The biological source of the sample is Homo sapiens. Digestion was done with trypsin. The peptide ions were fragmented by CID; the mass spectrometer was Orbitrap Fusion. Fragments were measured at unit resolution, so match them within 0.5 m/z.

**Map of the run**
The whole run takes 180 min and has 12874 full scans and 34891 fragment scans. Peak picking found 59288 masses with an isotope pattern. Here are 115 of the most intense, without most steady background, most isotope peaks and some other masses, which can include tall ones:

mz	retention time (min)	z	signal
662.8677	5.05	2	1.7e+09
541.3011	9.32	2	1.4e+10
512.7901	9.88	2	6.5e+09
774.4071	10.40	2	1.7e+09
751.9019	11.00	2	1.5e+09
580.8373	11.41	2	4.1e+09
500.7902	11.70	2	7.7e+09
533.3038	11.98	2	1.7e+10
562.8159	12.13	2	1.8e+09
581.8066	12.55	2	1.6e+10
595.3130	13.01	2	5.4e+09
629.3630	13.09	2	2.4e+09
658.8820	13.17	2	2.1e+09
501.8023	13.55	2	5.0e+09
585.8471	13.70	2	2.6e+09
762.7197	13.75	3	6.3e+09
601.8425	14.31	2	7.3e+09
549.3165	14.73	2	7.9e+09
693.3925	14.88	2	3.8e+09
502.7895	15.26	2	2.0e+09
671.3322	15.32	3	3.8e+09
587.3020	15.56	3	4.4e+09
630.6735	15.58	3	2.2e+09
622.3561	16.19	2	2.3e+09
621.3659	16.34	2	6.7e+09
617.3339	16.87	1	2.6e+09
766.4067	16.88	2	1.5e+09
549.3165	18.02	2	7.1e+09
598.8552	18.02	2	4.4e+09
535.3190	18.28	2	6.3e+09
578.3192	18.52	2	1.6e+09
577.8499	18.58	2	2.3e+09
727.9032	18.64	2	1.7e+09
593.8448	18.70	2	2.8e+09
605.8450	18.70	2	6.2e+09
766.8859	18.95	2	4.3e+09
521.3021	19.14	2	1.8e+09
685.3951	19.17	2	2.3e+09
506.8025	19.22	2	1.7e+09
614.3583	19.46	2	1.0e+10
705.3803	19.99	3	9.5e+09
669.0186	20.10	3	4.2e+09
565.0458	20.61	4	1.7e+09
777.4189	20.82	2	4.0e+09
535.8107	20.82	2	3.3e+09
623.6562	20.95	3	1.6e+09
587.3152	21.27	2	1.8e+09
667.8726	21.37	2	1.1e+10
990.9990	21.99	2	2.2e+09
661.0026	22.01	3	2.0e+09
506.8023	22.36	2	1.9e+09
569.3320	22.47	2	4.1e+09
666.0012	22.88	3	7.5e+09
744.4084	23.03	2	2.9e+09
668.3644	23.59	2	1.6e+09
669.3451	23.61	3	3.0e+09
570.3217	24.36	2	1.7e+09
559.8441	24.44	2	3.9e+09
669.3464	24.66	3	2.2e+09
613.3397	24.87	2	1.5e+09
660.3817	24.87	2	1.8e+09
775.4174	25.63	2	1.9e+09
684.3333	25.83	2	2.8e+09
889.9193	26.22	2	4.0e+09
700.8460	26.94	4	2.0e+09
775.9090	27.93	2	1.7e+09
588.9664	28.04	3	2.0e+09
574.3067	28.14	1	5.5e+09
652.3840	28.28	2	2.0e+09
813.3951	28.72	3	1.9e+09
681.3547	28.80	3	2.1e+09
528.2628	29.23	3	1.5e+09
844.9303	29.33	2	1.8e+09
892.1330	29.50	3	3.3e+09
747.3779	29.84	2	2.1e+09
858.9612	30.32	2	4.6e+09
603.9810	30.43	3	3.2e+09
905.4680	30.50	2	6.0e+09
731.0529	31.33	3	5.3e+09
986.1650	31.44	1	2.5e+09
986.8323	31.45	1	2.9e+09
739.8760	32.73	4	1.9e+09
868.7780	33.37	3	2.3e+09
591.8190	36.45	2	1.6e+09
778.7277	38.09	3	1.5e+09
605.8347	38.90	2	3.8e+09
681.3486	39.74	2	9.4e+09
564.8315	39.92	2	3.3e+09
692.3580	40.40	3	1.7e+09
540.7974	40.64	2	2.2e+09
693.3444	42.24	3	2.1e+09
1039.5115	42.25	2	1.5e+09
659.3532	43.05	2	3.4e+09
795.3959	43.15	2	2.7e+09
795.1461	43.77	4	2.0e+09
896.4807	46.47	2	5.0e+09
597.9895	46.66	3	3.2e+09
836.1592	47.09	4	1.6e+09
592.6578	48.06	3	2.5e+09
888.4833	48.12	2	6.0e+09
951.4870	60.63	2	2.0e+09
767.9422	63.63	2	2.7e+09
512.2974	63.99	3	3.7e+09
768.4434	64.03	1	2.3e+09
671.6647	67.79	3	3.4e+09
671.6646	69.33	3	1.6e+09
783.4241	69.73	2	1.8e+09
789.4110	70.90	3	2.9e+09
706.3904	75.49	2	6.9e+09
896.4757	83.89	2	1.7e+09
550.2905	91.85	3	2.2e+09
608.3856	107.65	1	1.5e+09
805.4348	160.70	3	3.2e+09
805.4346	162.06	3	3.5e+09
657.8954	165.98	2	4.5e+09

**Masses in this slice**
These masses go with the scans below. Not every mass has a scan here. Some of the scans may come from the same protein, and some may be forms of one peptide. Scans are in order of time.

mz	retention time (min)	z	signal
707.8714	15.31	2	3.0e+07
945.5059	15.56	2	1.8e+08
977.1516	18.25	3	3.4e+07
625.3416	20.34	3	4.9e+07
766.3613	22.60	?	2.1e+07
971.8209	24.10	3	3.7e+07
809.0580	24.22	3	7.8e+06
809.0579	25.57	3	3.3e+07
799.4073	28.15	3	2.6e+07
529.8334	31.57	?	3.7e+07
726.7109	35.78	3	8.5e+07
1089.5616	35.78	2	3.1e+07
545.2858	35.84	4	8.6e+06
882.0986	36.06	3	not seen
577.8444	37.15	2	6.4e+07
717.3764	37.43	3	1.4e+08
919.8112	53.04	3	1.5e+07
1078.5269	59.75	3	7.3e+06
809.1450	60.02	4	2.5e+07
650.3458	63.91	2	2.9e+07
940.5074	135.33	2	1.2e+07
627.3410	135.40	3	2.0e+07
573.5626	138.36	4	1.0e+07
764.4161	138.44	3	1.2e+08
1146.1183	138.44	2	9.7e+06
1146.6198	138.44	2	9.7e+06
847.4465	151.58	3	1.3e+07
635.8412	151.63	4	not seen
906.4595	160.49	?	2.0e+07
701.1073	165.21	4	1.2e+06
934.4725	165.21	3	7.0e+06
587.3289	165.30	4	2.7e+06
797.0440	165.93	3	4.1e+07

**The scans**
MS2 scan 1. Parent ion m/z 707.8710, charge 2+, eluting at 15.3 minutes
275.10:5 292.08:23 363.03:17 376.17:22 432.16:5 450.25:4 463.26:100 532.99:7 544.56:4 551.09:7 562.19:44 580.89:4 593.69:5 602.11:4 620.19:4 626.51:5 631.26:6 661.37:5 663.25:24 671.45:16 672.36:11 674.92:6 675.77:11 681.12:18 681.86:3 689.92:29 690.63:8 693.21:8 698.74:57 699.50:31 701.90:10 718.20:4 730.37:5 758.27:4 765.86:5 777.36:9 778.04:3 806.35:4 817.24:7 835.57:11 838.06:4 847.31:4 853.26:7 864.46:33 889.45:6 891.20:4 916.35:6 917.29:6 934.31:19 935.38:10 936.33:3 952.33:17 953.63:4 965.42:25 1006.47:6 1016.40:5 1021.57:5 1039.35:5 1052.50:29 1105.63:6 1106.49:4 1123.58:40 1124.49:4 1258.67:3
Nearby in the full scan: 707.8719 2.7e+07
Match: YQASTSNTVSK[+229.1629] - high
From: Caveolae-associated protein 2 (CAVIN2, O95810)
Explained peaks:
y1 +K[+229.1629]: 376.17
y2 +S: 463.26
y3 +V: 562.19
y4 +T: 663.25
y5 +N: 777.36
y6 +S: 864.46
y7 +T: 965.42
y8 +S: 1052.50
y9 +A: 1123.58
b2 +YQ: 292.08
b3 +A: 363.03
b5 +ST: 551.09
b8 +SNT: 853.26
b9 +V: 952.33
b10 +S: 1039.35
y6-NH3: 847.31
b2-NH3: 275.10
b4-H2O: 432.16
b6-H2O: 620.19
b9-H2O: 934.31
precursor-H2O^2: 698.74
b9-H2O 13C: 935.38
y9 13C: 1124.49

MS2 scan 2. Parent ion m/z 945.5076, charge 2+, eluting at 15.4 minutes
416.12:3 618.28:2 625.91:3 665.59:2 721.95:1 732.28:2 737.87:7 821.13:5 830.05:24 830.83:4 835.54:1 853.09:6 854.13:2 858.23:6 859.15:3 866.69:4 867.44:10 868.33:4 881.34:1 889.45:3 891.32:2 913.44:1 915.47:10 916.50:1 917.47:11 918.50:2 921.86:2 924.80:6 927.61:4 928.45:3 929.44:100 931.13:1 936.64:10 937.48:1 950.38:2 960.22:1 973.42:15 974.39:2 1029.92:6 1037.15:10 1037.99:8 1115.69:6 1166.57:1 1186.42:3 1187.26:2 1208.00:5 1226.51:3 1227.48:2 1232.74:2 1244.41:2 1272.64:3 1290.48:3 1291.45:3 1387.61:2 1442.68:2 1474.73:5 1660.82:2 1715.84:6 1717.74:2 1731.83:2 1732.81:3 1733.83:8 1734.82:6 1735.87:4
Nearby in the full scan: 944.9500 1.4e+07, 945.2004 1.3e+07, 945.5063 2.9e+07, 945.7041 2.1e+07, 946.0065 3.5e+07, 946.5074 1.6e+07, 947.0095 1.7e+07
Match: [+229.1629]-GESGK[+229.1629]P[+15.9949]GANGLSGER - medium
From: Collagen alpha-1(III) chain (COL3A1, P02461), if the peptide is right
Explained peaks:
y6: 618.28
y10: 973.42
y13 +SGK[+229.1629]: 1474.73
y13^2: 737.87
b2 +[+229.1629]-GE: 416.12
b5 +SGK[+229.1629]: 917.47
b9: 1272.64
b14: 1715.84
a5: 889.45
precursor-H2O^2: 936.64
b5 13C: 918.50
y10 13C: 974.39

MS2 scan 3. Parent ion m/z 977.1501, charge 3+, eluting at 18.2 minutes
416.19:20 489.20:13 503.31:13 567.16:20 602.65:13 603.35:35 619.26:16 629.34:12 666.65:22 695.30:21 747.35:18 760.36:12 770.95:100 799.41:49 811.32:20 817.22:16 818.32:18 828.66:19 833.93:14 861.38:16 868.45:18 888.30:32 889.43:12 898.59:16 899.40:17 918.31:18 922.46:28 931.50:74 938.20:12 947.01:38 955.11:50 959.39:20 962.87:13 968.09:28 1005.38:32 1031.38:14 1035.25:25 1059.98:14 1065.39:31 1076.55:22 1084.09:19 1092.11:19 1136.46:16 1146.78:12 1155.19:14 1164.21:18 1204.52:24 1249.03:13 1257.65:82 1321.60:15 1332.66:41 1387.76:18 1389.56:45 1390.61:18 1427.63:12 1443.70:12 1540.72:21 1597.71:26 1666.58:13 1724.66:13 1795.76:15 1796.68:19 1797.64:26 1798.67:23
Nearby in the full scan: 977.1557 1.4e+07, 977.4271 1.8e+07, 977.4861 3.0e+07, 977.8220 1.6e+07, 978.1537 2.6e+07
Match: [+229.1629]-GEP[+15.9949]GPQGHAGAQGP[+15.9949]P[+15.9949]GP[+15.9949]P[+15.9949]GINGSP[+15.9949]GGK[+229.1629] - medium
From: Collagen alpha-1(III) chain (COL3A1, P02461), if the peptide is right
Explained peaks:
y4: 603.35
y6 +GS: 747.35
y7 +N: 861.38
y11: 1257.65
y11^2: 629.34
y13 +P[+15.9949]G: 1427.63
y14 +P[+15.9949]: 1540.72
y14^2: 770.95
y15 +G: 1597.71
y15^2: 799.41
y17^2 +AQ: 899.40
y19^2 +AG: 962.87
y21^2 +GH: 1059.98
b2 +[+229.1629]-GE: 416.19
b6: 811.32
b7 +G: 868.45
b8 +H: 1005.38
b8^2: 503.31
b9 +A: 1076.55
b10^2 +G: 567.16
b11 +A: 1204.52
b11^2: 602.65
b12 +Q: 1332.66
b13 +G: 1389.56
b13^2: 695.30
b20^2: 1035.25
b21^2 +N: 1092.11
b23^2 +GS: 1164.21
b23-H2O^2: 1155.19
y20^2 or y9: 1031.38
b13 13C: 1390.61

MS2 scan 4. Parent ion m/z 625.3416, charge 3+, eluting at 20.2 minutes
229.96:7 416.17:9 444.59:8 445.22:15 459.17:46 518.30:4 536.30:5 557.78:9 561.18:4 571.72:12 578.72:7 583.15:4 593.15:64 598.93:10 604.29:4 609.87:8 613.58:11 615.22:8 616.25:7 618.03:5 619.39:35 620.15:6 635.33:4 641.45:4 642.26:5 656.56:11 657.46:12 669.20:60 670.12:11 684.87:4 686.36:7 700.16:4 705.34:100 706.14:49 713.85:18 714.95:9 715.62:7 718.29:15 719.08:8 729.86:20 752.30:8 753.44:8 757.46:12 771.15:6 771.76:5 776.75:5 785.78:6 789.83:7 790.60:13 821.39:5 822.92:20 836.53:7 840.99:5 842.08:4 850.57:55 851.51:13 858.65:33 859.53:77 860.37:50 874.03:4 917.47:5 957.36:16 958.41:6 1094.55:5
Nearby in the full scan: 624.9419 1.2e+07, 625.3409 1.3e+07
Match: [+229.1629]-GESGK[+229.1629]PGANGLSGER - high
From: Collagen alpha-1(III) chain (COL3A1, P02461)
Explained peaks:
y5: 561.18
y10: 957.36
y12^2 +GK[+229.1629]: 686.36
y13^2 +S: 729.86
b2 +[+229.1629]-GE: 416.17
b5 +SGK[+229.1629]: 917.47
b5^2: 459.17
b7^2 +PG: 536.30
b8^2 +A: 571.72
b10^2 +NG: 657.46
b11^2 +L: 713.85
b12^2 +S: 757.46
b14^2 +GE: 850.57
precursor-H2O^3: 619.39
y10 13C: 958.41

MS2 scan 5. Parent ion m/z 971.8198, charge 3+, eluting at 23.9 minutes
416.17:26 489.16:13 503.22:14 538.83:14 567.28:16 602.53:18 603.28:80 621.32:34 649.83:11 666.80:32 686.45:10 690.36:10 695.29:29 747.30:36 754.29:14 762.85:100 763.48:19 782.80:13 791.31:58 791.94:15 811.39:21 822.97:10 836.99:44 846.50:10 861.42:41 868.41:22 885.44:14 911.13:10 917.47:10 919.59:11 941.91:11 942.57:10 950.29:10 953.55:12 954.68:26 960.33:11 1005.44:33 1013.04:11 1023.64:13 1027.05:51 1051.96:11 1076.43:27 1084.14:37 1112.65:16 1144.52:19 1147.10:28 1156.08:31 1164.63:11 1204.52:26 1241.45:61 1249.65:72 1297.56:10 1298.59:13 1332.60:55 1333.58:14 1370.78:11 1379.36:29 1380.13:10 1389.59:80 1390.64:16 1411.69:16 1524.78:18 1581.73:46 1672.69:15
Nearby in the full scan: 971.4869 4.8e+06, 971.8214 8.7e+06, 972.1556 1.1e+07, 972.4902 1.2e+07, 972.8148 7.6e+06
Match: [+229.1629]-GEP[+15.9949]GPQGHAGAQGP[+15.9949]P[+15.9949]GPP[+15.9949]GINGSP[+15.9949]GGK[+229.1629] - medium
From: Collagen alpha-1(III) chain (COL3A1, P02461), if the peptide is right
Explained peaks:
y4: 603.28
y5 +S: 690.36
y6 +G: 747.30
y7 +N: 861.42
y10 +P[+15.9949]GI: 1144.52
y11^2 +P: 621.32
y12 +G: 1298.59
y12^2: 649.83
y13 +P[+15.9949]: 1411.69
y14 +P[+15.9949]: 1524.78
y14^2: 762.85
y15 +G: 1581.73
y15^2: 791.31
y18^2 +GAQ: 919.59
y20^2 +HA: 1023.64
y21^2 +G: 1051.96
y23^2 +PQ: 1164.63
y25^2 +P[+15.9949]G: 1249.65
b2 +[+229.1629]-GE: 416.17
b6: 811.39
b7 +G: 868.41
b8 +H: 1005.44
b8^2: 503.22
b9 +A: 1076.43
b9^2: 538.83
b10^2 +G: 567.28
b11 +A: 1204.52
b12 +Q: 1332.60
b12^2: 666.80
b13 +G: 1389.59
b13^2: 695.29
b16 +P[+15.9949]P[+15.9949]G: 1672.69
b16^2: 836.99
b17^2 +P: 885.44
b18^2 +P[+15.9949]: 941.91
b20^2 +GI: 1027.05
b21^2 +N: 1084.14
b22^2 +G: 1112.65
b23^2 +S: 1156.08
y16-H2O^2: 846.50
b13-H2O^2: 686.45
b23-H2O^2: 1147.10
y11 or b25^2: 1241.45
b12 13C: 1333.58
b13 13C: 1390.64

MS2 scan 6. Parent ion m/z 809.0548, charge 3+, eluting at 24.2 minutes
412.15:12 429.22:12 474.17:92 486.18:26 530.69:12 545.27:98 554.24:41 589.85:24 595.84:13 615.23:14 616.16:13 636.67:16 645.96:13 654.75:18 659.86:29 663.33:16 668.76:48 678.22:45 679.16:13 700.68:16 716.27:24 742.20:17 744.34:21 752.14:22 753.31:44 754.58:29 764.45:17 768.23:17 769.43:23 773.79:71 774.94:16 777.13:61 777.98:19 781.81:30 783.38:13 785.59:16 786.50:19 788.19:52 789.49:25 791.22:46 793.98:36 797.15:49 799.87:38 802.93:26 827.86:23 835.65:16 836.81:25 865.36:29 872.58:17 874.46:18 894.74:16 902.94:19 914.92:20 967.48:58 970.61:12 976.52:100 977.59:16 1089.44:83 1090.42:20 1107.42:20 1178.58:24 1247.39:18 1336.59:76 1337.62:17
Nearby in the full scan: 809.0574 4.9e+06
Match: [+229.1629]-GAAGPP[+15.9949]GP[+15.9949]P[+15.9949]GAAGTP[+15.9949]GLQGM[+15.9949]P[+15.9949]GER - very low
From: Collagen alpha-1(III) chain (COL3A1, P02461), if the peptide is right
Explained peaks:
y4: 474.17
y6 +GM[+15.9949]: 678.22
y10: 1089.44
y10^2: 545.27
y11^2 +T: 595.84
y12 +G: 1247.39
y17^2: 836.81
y20^2 +PP[+15.9949]G: 970.61
b3 +[+229.1629]-GAA: 429.22
b4 +G: 486.18
b7 +PP[+15.9949]G: 753.31
b11: 1107.42
b12 +A: 1178.58
b12^2: 589.85
b14 +GT: 1336.59
b14^2: 668.76
b18^2: 874.46
b19^2 +G: 902.94
b15-H2O^2: 716.27
b20-H2O^2: 967.48
y13^2 or b14-H2O^2: 659.86
y18^2 or b18-H2O^2: 865.36
b20^2 or y9: 976.52
y6 13C: 679.16
y10 13C: 1090.42
b14 13C: 1337.62

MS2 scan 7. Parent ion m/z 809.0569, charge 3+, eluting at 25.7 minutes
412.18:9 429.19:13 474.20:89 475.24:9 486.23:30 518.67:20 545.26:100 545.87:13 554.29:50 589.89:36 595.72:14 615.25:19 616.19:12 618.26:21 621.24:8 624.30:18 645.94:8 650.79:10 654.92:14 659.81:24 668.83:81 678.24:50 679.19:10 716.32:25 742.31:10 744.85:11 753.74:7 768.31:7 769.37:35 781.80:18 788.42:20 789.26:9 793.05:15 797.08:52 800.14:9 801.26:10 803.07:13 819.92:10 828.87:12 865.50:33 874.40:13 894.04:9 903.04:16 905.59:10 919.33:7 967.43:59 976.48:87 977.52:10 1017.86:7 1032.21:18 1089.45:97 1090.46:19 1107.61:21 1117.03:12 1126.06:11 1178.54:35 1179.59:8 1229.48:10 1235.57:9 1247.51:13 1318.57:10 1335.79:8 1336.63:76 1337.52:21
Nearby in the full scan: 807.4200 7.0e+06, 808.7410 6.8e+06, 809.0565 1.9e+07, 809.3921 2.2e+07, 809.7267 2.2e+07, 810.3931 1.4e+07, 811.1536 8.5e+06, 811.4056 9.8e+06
Match: [+229.1629]-GAAGP[+15.9949]P[+15.9949]GPP[+15.9949]GAAGTP[+15.9949]GLQGM[+15.9949]P[+15.9949]GER - low or [+229.1629]-GAAGP[+15.9949]P[+15.9949]GP[+15.9949]PGAAGTP[+15.9949]GLQGM[+15.9949]P[+15.9949]GER - very low
From: Collagen alpha-1(III) chain (COL3A1, P02461), if the peptide is right
Explained peaks for the first candidate:
y4: 474.20
y5 +M[+15.9949]: 621.24
y6 +G: 678.24
y8 +LQ: 919.33
y10 +P[+15.9949]G: 1089.45
y10^2: 545.26
y11^2 +T: 595.72
y12 +G: 1247.51
y12^2: 624.30
y13 +A: 1318.57
y17^2: 828.87
b3 +[+229.1629]-GAA: 429.19
b4 +G: 486.23
b7 +P[+15.9949]P[+15.9949]G: 769.37
b11: 1107.61
b11^2: 554.29
b12 +A: 1178.54
b12^2: 589.89
b13 +G: 1235.57
b13^2: 618.26
b14 +T: 1336.63
b14^2: 668.83
b16^2 +P[+15.9949]G: 753.74
b18^2 +LQ: 874.40
b19^2 +G: 903.04
b23^2: 1126.06
y12-H2O: 1229.48
y12-H2O^2: 615.25
y13-H2O^2: 650.79
b15-H2O^2: 716.32
b16-H2O^2: 744.85
b18-H2O^2: 865.50
b19-H2O^2: 894.04
b20-H2O^2: 967.43
b23-H2O^2: 1117.03
y13^2 or b14-H2O^2: 659.81
y9 or b20^2: 976.48
precursor-H2O^3: 803.07
y4 13C: 475.24
y6 13C: 679.19
y10 13C: 1090.46
b12 13C: 1179.59
b14 13C: 1337.52

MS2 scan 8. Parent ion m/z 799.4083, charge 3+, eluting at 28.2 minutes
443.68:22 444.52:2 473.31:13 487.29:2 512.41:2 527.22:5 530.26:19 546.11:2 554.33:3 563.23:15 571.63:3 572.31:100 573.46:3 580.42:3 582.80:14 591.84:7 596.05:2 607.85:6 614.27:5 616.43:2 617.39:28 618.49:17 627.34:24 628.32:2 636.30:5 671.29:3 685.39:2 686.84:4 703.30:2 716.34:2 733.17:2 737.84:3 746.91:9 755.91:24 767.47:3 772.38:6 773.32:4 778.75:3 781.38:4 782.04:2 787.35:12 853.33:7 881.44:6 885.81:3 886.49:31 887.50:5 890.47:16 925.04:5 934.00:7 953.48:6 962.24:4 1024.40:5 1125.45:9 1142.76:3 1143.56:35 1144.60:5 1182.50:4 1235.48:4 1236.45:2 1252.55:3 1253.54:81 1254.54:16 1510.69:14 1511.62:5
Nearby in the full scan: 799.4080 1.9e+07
Match: [+229.1629]-DGP[+15.9949]P[+15.9949]GPAGNTGAP[+15.9949]GSP[+15.9949]GVSGPK[+229.1629] - medium
From: Collagen alpha-1(III) chain (COL3A1, P02461), if the peptide is right
Explained peaks:
y2 +PK[+229.1629]: 473.31
y3 +G: 530.26
y4 +S: 617.39
y5 +V: 716.34
y7 +P[+15.9949]G: 886.49
y7^2: 443.68
y10 +P[+15.9949]GS: 1143.56
y10^2: 572.31
y11^2 +A: 607.85
y12^2 +G: 636.30
y13^2 +T: 686.84
y15^2 +GN: 772.38
b5: 685.39
b7 +PA: 853.33
b9 +GN: 1024.40
b10 +T: 1125.45
b11 +G: 1182.50
b11^2: 591.84
b12 +A: 1253.54
b15 +P[+15.9949]GS: 1510.69
b15^2: 755.91
b18^2 +P[+15.9949]GV: 890.47
b19^2 +S: 934.00
b11-H2O^2: 582.80
b14-H2O^2: 703.30
b15-H2O^2: 746.91
b18-H2O^2: 881.44
b20-H2O^2: 953.48
b10^2 or y10-H2O^2: 563.23
b12^2 or y12-H2O^2: 627.34
y7 13C: 887.50
y10 13C: 1144.60
b12 13C: 1254.54
b15 13C: 1511.62

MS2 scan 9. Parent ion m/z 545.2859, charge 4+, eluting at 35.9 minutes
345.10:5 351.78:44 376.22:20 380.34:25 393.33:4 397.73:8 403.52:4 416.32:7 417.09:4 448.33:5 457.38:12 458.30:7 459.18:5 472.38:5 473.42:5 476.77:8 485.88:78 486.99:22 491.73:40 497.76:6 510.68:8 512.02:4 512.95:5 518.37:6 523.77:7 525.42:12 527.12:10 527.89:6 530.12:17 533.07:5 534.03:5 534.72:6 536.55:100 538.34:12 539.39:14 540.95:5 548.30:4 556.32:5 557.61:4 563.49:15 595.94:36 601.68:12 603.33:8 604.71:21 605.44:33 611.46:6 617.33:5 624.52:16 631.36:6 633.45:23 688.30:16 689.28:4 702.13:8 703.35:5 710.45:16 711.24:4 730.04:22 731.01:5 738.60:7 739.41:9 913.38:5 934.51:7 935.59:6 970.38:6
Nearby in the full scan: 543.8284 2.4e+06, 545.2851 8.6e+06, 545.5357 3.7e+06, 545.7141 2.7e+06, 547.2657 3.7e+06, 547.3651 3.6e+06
Match: [+229.1629]-NGETGPQGPPGPTGPGGDK[+229.1629] - high
From: Collagen alpha-1(III) chain (COL3A1, P02461)
Explained peaks:
y1 +K[+229.1629]: 376.22
y3 +GD: 548.30
y4 +G: 605.44
y5^2 +P: 351.78
y6^2 +G: 380.34
y10^2: 556.32
y11^2 +P: 604.71
y12^2 +G: 633.45
b3 +[+229.1629]-NGE: 530.12
b4 +T: 631.36
b5 +G: 688.30
b7 +PQ: 913.38
b7^2: 457.38
b8 +G: 970.38
b8^2: 485.88
b13^2: 710.45
y11-H2O^2: 595.94
y12-H2O^2: 624.52
b9-H2O^2: 525.42
b14-H2O^2: 730.04
b5 13C: 689.28

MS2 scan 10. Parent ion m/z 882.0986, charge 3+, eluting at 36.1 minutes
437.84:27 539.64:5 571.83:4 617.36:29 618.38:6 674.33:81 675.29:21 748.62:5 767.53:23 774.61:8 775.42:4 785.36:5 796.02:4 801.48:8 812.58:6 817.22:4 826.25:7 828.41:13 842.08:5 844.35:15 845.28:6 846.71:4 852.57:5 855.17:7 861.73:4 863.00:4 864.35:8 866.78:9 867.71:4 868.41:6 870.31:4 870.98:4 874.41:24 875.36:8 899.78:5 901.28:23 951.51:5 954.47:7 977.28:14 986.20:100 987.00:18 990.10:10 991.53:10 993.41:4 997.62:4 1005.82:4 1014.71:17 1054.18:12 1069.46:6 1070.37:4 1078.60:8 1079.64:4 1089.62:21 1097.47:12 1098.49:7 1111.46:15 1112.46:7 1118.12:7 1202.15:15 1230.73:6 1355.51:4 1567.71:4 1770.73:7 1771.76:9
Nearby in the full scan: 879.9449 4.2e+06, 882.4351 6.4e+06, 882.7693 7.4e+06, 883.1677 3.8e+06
Match: [+229.1629]-GSDGQP[+15.9949]GPP[+15.9949]GP[+15.9949]P[+15.9949]GTAGFP[+15.9949]GSP[+15.9949]GAK[+229.1629] - low
From: Collagen alpha-1(III) chain (COL3A1, P02461), if the peptide is right
Explained peaks:
y4: 617.36
y7 +P[+15.9949]GS: 874.41
y7^2: 437.84
y14^2: 767.53
y15^2 +G: 796.02
y16^2 +P[+15.9949]: 852.57
y17^2 +P: 901.28
y19^2 +P[+15.9949]G: 986.20
b5: 674.33
b7 +P[+15.9949]G: 844.35
b10 +PP[+15.9949]G: 1111.46
b16^2: 812.58
b17 +F: 1770.73
b20^2 +P[+15.9949]GS: 1014.71
y21-H2O^2: 1069.46
b7-H2O: 826.25
y9 or y21^2: 1078.60
y4 13C: 618.38
b5 13C: 675.29
b7 13C: 845.28
y7 13C: 875.36
b10 13C: 1112.46
b17 13C: 1771.76

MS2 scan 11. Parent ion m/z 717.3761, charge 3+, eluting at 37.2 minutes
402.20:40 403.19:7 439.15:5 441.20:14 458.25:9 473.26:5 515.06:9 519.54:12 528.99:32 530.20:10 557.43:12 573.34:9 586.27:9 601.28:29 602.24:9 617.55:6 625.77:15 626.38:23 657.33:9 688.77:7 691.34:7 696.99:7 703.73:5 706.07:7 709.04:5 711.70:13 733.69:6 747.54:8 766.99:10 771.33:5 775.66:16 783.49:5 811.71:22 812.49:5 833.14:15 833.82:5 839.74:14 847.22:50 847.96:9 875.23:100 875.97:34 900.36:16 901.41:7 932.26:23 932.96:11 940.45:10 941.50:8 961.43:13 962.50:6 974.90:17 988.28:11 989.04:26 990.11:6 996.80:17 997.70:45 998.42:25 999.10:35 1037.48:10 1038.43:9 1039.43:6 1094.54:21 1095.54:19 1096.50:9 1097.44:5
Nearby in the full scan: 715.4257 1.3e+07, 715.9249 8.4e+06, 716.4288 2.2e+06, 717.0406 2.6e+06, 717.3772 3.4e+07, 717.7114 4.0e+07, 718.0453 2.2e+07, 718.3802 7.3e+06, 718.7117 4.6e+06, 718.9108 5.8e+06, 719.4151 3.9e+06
Match: [+229.1629]-GDAGAP[+15.9949]GERGPP[+15.9949]GLAGAP[+15.9949]GLR - medium
From: Collagen alpha-1(III) chain (COL3A1, P02461), if the peptide is right
Explained peaks:
y4: 458.25
y6 +GA: 586.27
y7 +A: 657.33
y10 +P[+15.9949]GL: 940.45
y11 +P: 1037.48
y11^2: 519.54
y12 +G: 1094.54
y13^2 +R: 625.77
y16^2 +P[+15.9949]GE: 775.66
y18^2 +GA: 839.74
y19^2 +A: 875.23
y20^2 +D: 932.96
b2 +[+229.1629]-GD: 402.20
b3 +A: 473.26
b5 +GA: 601.28
b7 +P[+15.9949]G: 771.33
b8 +E: 900.36
b9^2 +R: 528.99
b10^2 +G: 557.43
b13^2 +PP[+15.9949]G: 691.34
b14^2 +L: 747.54
b16^2 +AG: 811.71
b17^2 +A: 847.22
y4-NH3: 441.20
b2 13C: 403.19
b5 13C: 602.24
b8 13C: 901.41
y10 13C: 941.50

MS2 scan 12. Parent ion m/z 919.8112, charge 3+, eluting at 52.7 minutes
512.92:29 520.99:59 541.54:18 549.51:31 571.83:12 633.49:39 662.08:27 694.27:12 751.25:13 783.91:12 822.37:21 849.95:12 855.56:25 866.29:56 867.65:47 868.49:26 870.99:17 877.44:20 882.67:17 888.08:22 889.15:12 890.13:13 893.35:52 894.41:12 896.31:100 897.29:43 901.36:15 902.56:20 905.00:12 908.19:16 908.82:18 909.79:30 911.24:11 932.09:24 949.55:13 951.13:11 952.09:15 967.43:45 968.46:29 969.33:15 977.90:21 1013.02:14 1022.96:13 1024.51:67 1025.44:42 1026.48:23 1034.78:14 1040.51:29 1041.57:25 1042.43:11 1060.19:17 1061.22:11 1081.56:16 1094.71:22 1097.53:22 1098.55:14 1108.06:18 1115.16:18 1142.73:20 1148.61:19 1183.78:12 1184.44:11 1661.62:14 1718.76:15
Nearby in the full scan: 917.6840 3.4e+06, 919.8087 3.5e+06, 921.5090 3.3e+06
Match: [+229.1629]-GEGGPP[+15.9949]GVAGPP[+15.9949]GGSGPAGPP[+15.9949]GP[+15.9949]QGVK[+229.1629] - very low or [+229.1629]-GEGGPP[+15.9949]GVAGPP[+15.9949]GGSGPAGP[+15.9949]P[+15.9949]GPQGVK[+229.1629] - very low
From: Collagen alpha-1(III) chain (COL3A1, P02461), if the peptide is right
Explained peaks for the first candidate:
y8: 1040.51
y8^2: 520.99
y9 +G: 1097.53
y9^2: 549.51
y11^2 +PA: 633.49
y17^2: 867.65
b9: 967.43
b10 +G: 1024.51
b20^2: 908.19
b8 or y18^2: 896.31
b9 13C: 968.46
b10 13C: 1025.44
y9 13C: 1098.55

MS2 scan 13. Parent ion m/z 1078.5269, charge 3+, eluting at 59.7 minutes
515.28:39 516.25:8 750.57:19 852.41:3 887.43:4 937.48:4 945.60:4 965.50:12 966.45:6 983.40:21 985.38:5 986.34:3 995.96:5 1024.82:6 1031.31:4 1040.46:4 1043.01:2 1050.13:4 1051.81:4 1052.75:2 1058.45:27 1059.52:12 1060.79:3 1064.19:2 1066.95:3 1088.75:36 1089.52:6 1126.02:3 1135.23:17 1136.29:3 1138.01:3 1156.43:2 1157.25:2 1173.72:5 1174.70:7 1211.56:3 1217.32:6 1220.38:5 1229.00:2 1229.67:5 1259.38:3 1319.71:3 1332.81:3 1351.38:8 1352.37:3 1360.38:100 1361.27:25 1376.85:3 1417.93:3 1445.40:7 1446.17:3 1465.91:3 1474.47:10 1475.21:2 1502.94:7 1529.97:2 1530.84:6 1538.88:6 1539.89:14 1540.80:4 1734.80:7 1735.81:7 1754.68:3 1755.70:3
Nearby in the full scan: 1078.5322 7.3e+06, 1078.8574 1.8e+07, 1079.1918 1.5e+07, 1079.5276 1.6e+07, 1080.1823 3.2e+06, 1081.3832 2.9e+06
Match: [+229.1629]-GP[+15.9949]P[+15.9949]GPQGLP[+15.9949]GLAGTAGEP[+15.9949]GRDGNP[+15.9949]GSDGLP[+15.9949]GR - low or [+229.1629]-GPP[+15.9949]GP[+15.9949]QGLP[+15.9949]GLAGTAGEP[+15.9949]GRDGNP[+15.9949]GSDGLP[+15.9949]GR - very low
From: Collagen alpha-1(III) chain (COL3A1, P02461), if the peptide is right
Explained peaks for the first candidate:
y5: 515.28
y9: 887.43
y11 +GN: 1058.45
y15^2: 750.57
y22^2: 1050.13
y24^2 +P[+15.9949]G: 1135.23
y28^2: 1332.81
y31^2 +P[+15.9949]P[+15.9949]G: 1474.47
b7: 852.41
b8 +L: 965.50
b12: 1319.71
b13 +G: 1376.85
b17: 1734.80
b21^2: 1088.75
b27^2: 1360.38
b29^2 +GL: 1445.40
y11-H2O: 1040.46
y12-NH3: 1156.43
a8: 937.48
y10-H2O or y31^3: 983.40
y5 13C: 516.25
b8 13C: 966.45
y11 13C: 1059.52
b17 13C: 1735.81

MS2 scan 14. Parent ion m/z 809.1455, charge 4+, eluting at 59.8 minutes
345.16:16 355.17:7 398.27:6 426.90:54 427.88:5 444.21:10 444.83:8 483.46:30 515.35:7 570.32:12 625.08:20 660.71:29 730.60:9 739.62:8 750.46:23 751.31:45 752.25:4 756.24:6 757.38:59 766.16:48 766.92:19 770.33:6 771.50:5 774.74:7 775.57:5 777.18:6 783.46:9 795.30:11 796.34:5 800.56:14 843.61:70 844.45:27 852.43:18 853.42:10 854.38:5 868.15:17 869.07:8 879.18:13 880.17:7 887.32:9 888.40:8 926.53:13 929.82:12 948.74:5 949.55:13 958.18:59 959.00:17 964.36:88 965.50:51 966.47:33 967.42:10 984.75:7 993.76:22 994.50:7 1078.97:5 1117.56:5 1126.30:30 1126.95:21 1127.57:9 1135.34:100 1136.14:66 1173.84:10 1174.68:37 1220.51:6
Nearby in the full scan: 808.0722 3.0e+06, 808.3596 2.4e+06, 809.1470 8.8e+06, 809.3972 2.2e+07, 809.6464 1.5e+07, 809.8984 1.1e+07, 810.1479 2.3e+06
Match: [+229.1629]-GP[+15.9949]P[+15.9949]GPQGLP[+15.9949]GLAGTAGEP[+15.9949]GRDGNP[+15.9949]GSDGLP[+15.9949]GR - low or [+229.1629]-GPP[+15.9949]GP[+15.9949]QGLP[+15.9949]GLAGTAGEP[+15.9949]GRDGNP[+15.9949]GSDGLP[+15.9949]GR - very low
From: Collagen alpha-1(III) chain (COL3A1, P02461), if the peptide is right
Explained peaks for the first candidate:
y3 +P[+15.9949]GR: 345.16
y5 +GL: 515.35
y9: 887.32
y9^2: 444.21
y15^2: 750.46
y17^2 +GE: 843.61
y18^2 +A: 879.18
y19^2 +T: 929.82
y20^2 +G: 958.18
y21^2 +A: 993.76
y24^2 +P[+15.9949]GL: 1135.34
b4: 570.32
b6 +PQ: 795.30
b7 +G: 852.43
b7^2: 426.90
b8^2 +L: 483.46
b14^2: 739.62
b17^2 +AGE: 868.15
y24^3 or y8-NH3: 757.38
b6 13C: 796.34
b7 13C: 853.42

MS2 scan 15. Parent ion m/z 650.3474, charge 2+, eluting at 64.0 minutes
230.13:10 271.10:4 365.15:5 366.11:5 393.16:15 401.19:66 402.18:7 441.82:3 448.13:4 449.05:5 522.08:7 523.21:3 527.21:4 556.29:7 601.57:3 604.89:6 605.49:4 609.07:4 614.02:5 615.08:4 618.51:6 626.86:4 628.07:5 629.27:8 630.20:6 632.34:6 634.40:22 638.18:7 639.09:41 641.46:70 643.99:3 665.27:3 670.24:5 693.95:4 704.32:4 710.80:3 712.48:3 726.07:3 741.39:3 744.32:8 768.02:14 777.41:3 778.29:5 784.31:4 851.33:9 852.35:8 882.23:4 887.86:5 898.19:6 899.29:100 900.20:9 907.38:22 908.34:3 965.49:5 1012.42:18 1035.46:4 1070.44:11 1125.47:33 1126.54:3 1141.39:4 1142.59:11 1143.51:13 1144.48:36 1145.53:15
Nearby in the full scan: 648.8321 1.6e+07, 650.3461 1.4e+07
Match: [+229.1629]-YYNNDLLR - high
From: Solute carrier organic anion transporter family member 2B1 (SLCO2B1, O94956)
Explained peaks:
y3 +LLR: 401.19
y6 +NND: 744.32
y7 +Y: 907.38
b1 +[+229.1629]-Y: 393.16
b2 +Y: 556.29
b3 +N: 670.24
b4 +N: 784.31
b5 +D: 899.29
b6 +L: 1012.42
b7 +L: 1125.47
y2-NH3: 271.10
b5-NH3: 882.23
a1: 365.15
precursor-H2O^2: 641.46
y3 13C: 402.18
b5 13C: 900.20
y7 13C: 908.34
b7 13C: 1126.54

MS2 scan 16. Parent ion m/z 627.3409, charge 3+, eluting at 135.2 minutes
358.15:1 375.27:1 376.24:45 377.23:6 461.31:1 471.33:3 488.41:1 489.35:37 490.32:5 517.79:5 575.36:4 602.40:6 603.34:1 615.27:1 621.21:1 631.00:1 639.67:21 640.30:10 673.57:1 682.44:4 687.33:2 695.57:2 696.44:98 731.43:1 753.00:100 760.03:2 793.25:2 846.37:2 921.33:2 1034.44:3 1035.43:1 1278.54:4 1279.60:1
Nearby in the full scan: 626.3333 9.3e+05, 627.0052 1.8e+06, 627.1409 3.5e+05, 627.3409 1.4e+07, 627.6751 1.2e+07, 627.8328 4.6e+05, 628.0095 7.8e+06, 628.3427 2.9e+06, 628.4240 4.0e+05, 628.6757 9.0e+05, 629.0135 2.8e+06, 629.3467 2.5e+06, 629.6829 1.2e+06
Match: [+229.1629]-DMTSEQLDEILK[+229.1629] - high
From: Sodium/potassium-transporting ATPase subunit alpha-2 (ATP1A2, P50993)
Explained peaks:
y1 +K[+229.1629]: 376.24
y2 +L: 489.35
y3 +I: 602.40
y4 +E: 731.43
b6: 921.33
b7 +L: 1034.44
b7^2: 517.79
b8^2 +D: 575.36
b9 +E: 1278.54
b9^2: 639.67
b10^2 +I: 696.44
b11^2 +L: 753.00
b10-H2O^2: 687.33
y1 13C: 377.23
y2 13C: 490.32
y3 13C: 603.34
b7 13C: 1035.43
b9 13C: 1279.60

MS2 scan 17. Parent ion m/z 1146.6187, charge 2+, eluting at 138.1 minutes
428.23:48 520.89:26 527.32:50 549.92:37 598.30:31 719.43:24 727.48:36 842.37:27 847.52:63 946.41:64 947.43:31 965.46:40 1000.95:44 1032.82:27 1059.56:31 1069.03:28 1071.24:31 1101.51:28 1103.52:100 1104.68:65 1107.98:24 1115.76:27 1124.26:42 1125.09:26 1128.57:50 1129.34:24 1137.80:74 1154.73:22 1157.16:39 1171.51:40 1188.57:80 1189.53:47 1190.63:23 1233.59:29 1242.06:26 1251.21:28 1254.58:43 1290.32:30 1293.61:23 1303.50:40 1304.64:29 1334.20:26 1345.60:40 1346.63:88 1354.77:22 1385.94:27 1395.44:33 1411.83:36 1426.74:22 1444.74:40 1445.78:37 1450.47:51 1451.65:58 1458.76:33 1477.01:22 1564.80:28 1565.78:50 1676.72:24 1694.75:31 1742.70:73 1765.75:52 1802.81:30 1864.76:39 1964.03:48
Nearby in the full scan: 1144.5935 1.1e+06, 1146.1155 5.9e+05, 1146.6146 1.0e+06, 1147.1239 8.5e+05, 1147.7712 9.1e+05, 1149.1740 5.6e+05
Match: [+229.1629]-VVVAEN[+0.9840]FDEIVNNENK[+229.1629] - fairly high
From: Protein disulfide-isomerase A3 (PDIA3, P30101)
Explained peaks:
y5: 847.52
y6 +V: 946.41
y7 +I: 1059.56
y8 +E: 1188.57
y9 +D: 1303.50
y10 +F: 1450.47
y11 +N[+0.9840]: 1565.78
y12 +E: 1694.75
y13 +A: 1765.75
y14 +V: 1864.76
y15 +V: 1964.03
b2 +[+229.1629]-VV: 428.23
b3 +V: 527.32
b4 +A: 598.30
b5 +E: 727.48
b6 +N[+0.9840]: 842.37
b9 +FDE: 1233.59
b10 +I: 1346.63
b14: 1802.81
y12-H2O: 1676.72
precursor-H2O^2: 1137.80
y6 13C: 947.43
y8 13C: 1189.53
y9 13C: 1304.64

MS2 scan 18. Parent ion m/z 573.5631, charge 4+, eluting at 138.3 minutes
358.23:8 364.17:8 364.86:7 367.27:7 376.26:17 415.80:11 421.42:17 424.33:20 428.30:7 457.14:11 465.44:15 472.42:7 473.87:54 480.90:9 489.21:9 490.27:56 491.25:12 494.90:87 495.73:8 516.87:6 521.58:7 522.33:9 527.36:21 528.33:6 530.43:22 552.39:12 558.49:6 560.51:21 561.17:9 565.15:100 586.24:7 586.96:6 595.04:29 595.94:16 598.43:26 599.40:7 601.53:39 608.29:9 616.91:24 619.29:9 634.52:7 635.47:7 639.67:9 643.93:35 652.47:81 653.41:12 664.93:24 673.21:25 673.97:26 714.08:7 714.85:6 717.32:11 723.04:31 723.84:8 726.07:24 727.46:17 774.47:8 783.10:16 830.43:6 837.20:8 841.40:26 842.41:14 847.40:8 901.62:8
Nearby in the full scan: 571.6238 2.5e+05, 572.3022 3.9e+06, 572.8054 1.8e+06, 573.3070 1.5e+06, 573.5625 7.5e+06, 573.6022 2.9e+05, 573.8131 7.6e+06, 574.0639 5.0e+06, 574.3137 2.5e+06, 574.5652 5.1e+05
Relative to scan 17, this peptide measures about 1.00 Da lighter. Recurring here: that scan's b2, b3, b4 and b5.
Match: [+229.1629]-VVVAENFDEIVNNENK[+229.1629] - high
From: Protein disulfide-isomerase A3 (PDIA3, P30101)
Explained peaks:
y1 +K[+229.1629]: 376.26
y2 +N: 490.27
y3 +E: 619.29
y4^2 +N: 367.27
y5^2 +N: 424.33
y6^2 +V: 473.87
y7^2 +I: 530.43
y8^2 +E: 595.04
y9^2 +D: 652.47
y10^2 +F: 726.07
y11^2 +N: 783.10
b2 +[+229.1629]-VV: 428.30
b3 +V: 527.36
b4 +A: 598.43
b5 +E: 727.46
b6 +N: 841.40
b7^2 +F: 494.90
b8^2 +D: 552.39
b9^2 +E: 616.91
b11^2 +IV: 723.04
b13^2 +NN: 837.20
b14^2 +E: 901.62
y1-H2O: 358.23
y5-NH3: 830.43
b11-H2O^2: 714.08
y2 13C: 491.25
b3 13C: 528.33
b4 13C: 599.40
b6 13C: 842.41

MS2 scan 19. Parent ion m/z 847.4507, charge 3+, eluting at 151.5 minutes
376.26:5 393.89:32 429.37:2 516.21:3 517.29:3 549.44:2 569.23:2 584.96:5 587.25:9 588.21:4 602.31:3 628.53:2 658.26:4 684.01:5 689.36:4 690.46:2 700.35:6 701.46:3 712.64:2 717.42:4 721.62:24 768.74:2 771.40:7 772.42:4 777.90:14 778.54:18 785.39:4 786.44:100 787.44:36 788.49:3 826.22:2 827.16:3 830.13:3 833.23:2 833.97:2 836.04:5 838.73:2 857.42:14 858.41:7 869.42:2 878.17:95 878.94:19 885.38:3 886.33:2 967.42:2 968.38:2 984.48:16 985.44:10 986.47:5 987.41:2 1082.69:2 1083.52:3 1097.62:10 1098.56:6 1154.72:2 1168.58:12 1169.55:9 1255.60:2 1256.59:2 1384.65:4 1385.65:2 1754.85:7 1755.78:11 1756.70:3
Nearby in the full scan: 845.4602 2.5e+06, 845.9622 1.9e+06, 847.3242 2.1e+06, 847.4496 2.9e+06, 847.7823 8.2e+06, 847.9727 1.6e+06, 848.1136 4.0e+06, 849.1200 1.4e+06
Match: [+229.1629]-EGWDPAVLASEGLEAPPSEK[+229.1629] - high
From: Nestin (NES, P48681)
Explained peaks:
y1 +K[+229.1629]: 376.26
y4 +PSE: 689.36
y5 +P: 786.44
y5^2: 393.89
y6^2 +A: 429.37
b3 +[+229.1629]-EGW: 602.31
b4 +D: 717.42
b6 +PA: 885.38
b7 +V: 984.48
b8 +L: 1097.62
b9 +A: 1168.58
b10 +S: 1255.60
b10^2: 628.53
b11 +E: 1384.65
b12^2 +G: 721.62
b13^2 +L: 777.90
b15 +EA: 1754.85
b15^2: 878.17
b11-H2O^2: 684.01
y6 or a6: 857.42
y4 13C: 690.46
y5 13C: 787.44
b7 13C: 985.44
b8 13C: 1098.56
b9 13C: 1169.55
b10 13C: 1256.59
b11 13C: 1385.65

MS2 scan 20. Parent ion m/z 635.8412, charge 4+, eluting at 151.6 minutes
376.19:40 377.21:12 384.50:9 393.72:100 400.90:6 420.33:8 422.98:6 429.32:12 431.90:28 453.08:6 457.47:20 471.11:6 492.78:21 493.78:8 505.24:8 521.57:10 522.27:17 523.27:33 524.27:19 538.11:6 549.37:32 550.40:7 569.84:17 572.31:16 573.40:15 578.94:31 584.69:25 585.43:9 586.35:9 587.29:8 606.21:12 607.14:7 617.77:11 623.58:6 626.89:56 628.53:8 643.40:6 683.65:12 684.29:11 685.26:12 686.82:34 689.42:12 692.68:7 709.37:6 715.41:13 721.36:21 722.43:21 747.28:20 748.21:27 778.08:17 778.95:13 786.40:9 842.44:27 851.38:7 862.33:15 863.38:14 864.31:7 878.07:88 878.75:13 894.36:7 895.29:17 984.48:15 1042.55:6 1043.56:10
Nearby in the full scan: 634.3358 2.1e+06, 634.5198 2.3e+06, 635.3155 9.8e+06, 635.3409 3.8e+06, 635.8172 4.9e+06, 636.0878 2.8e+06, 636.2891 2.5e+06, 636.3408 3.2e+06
Same neutral mass as scan 19, in a different charge state and at about the same time. Recurring here: scan 19's b12^2, b13^2, b15^2, y1, y4, y5, y5^2 and y6^2.
Match: [+229.1629]-EGWDPAVLASEGLEAPPSEK[+229.1629] - fairly high
From: Nestin (NES, P48681)
Explained peaks:
y1 +K[+229.1629]: 376.19
y2 +E: 505.24
y4 +PS: 689.42
y5 +P: 786.40
y5^2: 393.72
y6^2 +A: 429.32
y9^2 +GLE: 578.94
y10^2 +E: 643.40
y11^2 +S: 686.82
y12^2 +A: 722.43
b7: 984.48
b8^2 +L: 549.37
b10^2 +AS: 628.53
b12^2 +EG: 721.36
b13^2 +L: 778.08
b14^2 +E: 842.44
b15^2 +A: 878.07
y1 13C: 377.21

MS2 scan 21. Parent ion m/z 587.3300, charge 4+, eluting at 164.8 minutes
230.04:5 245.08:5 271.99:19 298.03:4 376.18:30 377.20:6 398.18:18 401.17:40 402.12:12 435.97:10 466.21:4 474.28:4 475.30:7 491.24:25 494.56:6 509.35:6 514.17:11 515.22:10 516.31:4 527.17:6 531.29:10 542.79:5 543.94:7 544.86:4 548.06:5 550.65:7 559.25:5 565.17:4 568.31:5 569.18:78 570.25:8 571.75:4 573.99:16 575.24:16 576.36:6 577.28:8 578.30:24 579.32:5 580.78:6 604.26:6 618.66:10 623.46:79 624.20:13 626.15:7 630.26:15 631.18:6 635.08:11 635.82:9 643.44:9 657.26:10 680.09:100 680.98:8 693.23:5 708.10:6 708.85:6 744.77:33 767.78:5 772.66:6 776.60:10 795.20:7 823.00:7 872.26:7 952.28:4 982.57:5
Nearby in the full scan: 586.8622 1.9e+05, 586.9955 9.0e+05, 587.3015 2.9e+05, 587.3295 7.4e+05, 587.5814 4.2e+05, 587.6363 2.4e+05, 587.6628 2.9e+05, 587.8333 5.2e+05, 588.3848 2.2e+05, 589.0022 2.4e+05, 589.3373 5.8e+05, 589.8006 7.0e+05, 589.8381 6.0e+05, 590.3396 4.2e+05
Match: [+229.1629]-M[+15.9949]QINAEEVVVGDLVEVK[+229.1629] - fairly high
From: Sodium/potassium-transporting ATPase subunit alpha-2 (ATP1A2, P50993)
Explained peaks:
y1 +K[+229.1629]: 376.18
y2 +V: 475.30
y3 +E: 604.26
y10^2: 643.44
y11^2 +E: 708.10
y12^2 +E: 772.66
b7^2: 531.29
b8^2 +V: 580.78
b9^2 +V: 630.26
b10^2 +V: 680.09

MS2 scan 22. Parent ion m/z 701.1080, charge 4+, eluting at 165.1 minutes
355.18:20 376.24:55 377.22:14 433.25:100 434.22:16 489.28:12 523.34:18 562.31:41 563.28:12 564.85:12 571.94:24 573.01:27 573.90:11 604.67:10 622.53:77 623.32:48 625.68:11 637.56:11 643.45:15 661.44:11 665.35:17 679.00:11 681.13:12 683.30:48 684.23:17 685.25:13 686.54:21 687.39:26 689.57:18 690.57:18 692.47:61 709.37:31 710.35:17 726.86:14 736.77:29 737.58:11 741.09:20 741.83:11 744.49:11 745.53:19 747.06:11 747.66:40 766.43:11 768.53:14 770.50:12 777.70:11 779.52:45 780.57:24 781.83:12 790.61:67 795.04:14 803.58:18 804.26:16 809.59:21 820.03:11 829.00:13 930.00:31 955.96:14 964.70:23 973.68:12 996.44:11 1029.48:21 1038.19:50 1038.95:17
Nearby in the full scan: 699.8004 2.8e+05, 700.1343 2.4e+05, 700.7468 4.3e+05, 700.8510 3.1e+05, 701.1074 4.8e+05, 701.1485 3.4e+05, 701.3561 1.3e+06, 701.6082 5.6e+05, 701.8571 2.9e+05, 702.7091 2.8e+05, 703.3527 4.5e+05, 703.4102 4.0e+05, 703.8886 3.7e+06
Match: [+229.1629]-ENSPFLNNVEVEQESFFEGK[+229.1629] - fairly high
From: Solute carrier family 12 member 7 (SLC12A7, Q9Y666)
Explained peaks:
y1 +K[+229.1629]: 376.24
y2 +G: 433.25
y3 +E: 562.31
y4 +F: 709.37
y11^2: 779.52
y12^2 +V: 829.00
b5: 804.26
b10^2: 687.39
b11^2 +V: 736.77
b14^2 +EQE: 930.00
b15^2 +S: 973.68
b16-H2O^2: 1038.19
y1 13C: 377.22
y2 13C: 434.22
y3 13C: 563.28
y4 13C: 710.35

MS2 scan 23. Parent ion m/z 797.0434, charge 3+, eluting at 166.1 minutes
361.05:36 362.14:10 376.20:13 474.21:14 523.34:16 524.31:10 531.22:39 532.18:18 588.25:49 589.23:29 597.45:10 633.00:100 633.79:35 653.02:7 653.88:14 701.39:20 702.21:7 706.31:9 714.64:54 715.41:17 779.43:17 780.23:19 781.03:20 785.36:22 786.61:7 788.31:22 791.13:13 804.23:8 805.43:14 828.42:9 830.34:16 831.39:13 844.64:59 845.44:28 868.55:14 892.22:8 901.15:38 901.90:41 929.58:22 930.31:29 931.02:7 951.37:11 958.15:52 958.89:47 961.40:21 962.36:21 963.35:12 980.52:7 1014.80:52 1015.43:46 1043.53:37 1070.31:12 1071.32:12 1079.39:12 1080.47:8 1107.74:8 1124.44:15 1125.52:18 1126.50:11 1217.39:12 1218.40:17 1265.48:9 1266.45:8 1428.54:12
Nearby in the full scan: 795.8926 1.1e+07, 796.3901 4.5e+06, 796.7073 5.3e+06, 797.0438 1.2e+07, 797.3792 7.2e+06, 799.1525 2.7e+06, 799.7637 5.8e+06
Match: [+229.1629]-EMQDAFQNAYMELGGLGER via the M+1 peak - low or [+229.1629]-EMQ[+0.9840]DAFQNAYMELGGLGER - very low or [+229.1629]-EMQDAFQN[+0.9840]AYMELGGLGER - very low or [+229.1629]-EMQDAFQ[+0.9840]NAYMELGGLGER - very low
From: Sodium/potassium-transporting ATPase subunit alpha-2 (ATP1A2, P50993)
Explained peaks for the first candidate:
y3 +GER: 361.05
y4 +L: 474.21
y5 +G: 531.22
y6 +G: 588.25
y7 +L: 701.39
y8 +E: 830.34
y9 +M: 961.40
y10 +Y: 1124.44
y15^2: 828.42
y18^2 +MQD: 1015.43
b5: 804.23
b6 +F: 951.37
b7 +Q: 1079.39
b9^2 +NA: 633.00
b10^2 +Y: 714.64
b12^2 +ME: 844.64
b13^2 +L: 901.15
b14^2 +G: 929.58
b15^2 +G: 958.15
b16^2 +L: 1014.80
b18^2 +GE: 1107.74
y3 13C: 362.14
y5 13C: 532.18
y7 13C: 702.21
b7 13C: 1080.47

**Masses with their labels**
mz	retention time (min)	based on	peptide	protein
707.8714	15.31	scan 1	YQASTSNTVSK[+229.1629]	CAVIN2
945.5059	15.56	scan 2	[+229.1629]-GESGK[+229.1629]P[+15.9949]GANGLSGER (uncertain)	COL3A1, if the peptide is right
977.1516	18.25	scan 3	[+229.1629]-GEP[+15.9949]GPQGHAGAQGP[+15.9949]P[+15.9949]GP[+15.9949]P[+15.9949]GINGSP[+15.9949]GGK[+229.1629] (uncertain)	COL3A1, if the peptide is right
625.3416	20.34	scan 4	[+229.1629]-GESGK[+229.1629]PGANGLSGER	COL3A1
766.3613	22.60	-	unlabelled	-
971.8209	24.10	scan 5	[+229.1629]-GEP[+15.9949]GPQGHAGAQGP[+15.9949]P[+15.9949]GPP[+15.9949]GINGSP[+15.9949]GGK[+229.1629] (uncertain)	COL3A1, if the peptide is right
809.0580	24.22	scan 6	[+229.1629]-GAAGPP[+15.9949]GP[+15.9949]P[+15.9949]GAAGTP[+15.9949]GLQGM[+15.9949]P[+15.9949]GER (only a guess)	COL3A1, if the peptide is right
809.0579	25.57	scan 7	[+229.1629]-GAAGP[+15.9949]P[+15.9949]GPP[+15.9949]GAAGTP[+15.9949]GLQGM[+15.9949]P[+15.9949]GER (uncertain)	COL3A1, if the peptide is right
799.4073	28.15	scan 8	[+229.1629]-DGP[+15.9949]P[+15.9949]GPAGNTGAP[+15.9949]GSP[+15.9949]GVSGPK[+229.1629] (uncertain)	COL3A1, if the peptide is right
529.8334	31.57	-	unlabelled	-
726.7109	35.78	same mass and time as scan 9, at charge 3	[+229.1629]-NGETGPQGPPGPTGPGGDK[+229.1629]	COL3A1
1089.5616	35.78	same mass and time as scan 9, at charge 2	[+229.1629]-NGETGPQGPPGPTGPGGDK[+229.1629]	COL3A1
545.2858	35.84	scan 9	[+229.1629]-NGETGPQGPPGPTGPGGDK[+229.1629]	COL3A1
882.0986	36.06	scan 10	[+229.1629]-GSDGQP[+15.9949]GPP[+15.9949]GP[+15.9949]P[+15.9949]GTAGFP[+15.9949]GSP[+15.9949]GAK[+229.1629] (only a guess)	COL3A1, if the peptide is right
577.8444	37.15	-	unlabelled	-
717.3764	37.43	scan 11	[+229.1629]-GDAGAP[+15.9949]GERGPP[+15.9949]GLAGAP[+15.9949]GLR (uncertain)	COL3A1, if the peptide is right
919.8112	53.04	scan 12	[+229.1629]-GEGGPP[+15.9949]GVAGPP[+15.9949]GGSGPAGPP[+15.9949]GP[+15.9949]QGVK[+229.1629] (only a guess)	COL3A1, if the peptide is right
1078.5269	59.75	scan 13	[+229.1629]-GP[+15.9949]P[+15.9949]GPQGLP[+15.9949]GLAGTAGEP[+15.9949]GRDGNP[+15.9949]GSDGLP[+15.9949]GR (uncertain)	COL3A1, if the peptide is right
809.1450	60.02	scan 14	[+229.1629]-GP[+15.9949]P[+15.9949]GPQGLP[+15.9949]GLAGTAGEP[+15.9949]GRDGNP[+15.9949]GSDGLP[+15.9949]GR (uncertain)	COL3A1, if the peptide is right
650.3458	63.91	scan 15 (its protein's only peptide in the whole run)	[+229.1629]-YYNNDLLR	SLCO2B1 (rests on one peptide)
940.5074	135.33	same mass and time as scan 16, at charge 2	[+229.1629]-DMTSEQLDEILK[+229.1629]	ATP1A2
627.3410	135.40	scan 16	[+229.1629]-DMTSEQLDEILK[+229.1629]	ATP1A2
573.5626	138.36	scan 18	[+229.1629]-VVVAENFDEIVNNENK[+229.1629]	PDIA3
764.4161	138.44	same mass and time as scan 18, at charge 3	[+229.1629]-VVVAENFDEIVNNENK[+229.1629]	PDIA3
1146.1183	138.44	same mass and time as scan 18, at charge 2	[+229.1629]-VVVAENFDEIVNNENK[+229.1629]	PDIA3
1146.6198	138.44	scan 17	[+229.1629]-VVVAEN[+0.9840]FDEIVNNENK[+229.1629]	PDIA3
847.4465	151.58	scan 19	[+229.1629]-EGWDPAVLASEGLEAPPSEK[+229.1629]	NES
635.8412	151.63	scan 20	[+229.1629]-EGWDPAVLASEGLEAPPSEK[+229.1629]	NES
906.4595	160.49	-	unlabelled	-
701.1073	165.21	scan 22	[+229.1629]-ENSPFLNNVEVEQESFFEGK[+229.1629]	SLC12A7
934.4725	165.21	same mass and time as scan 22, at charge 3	[+229.1629]-ENSPFLNNVEVEQESFFEGK[+229.1629]	SLC12A7
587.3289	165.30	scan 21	[+229.1629]-M[+15.9949]QINAEEVVVGDLVEVK[+229.1629]	ATP1A2
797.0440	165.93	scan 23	[+229.1629]-EMQDAFQNAYMELGGLGER via the M+1 peak (modification uncertain)	ATP1A2

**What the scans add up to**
- Scans 4 and 9: 2 peptides of Collagen alpha-1(III) chain (COL3A1, P02461). These scans cover residues 611-629 and 978-992 of its 1466 residues. Scans 2, 3, 5, 6, 7, 8, 10, 11, 12, 13 and 14 may belong here too.
- Scans 16, 21 and 23: 3 peptides of Sodium/potassium-transporting ATPase subunit alpha-2 (ATP1A2, P50993). These scans cover residues 176-192, 530-548 and 669-680 of its 1020 residues.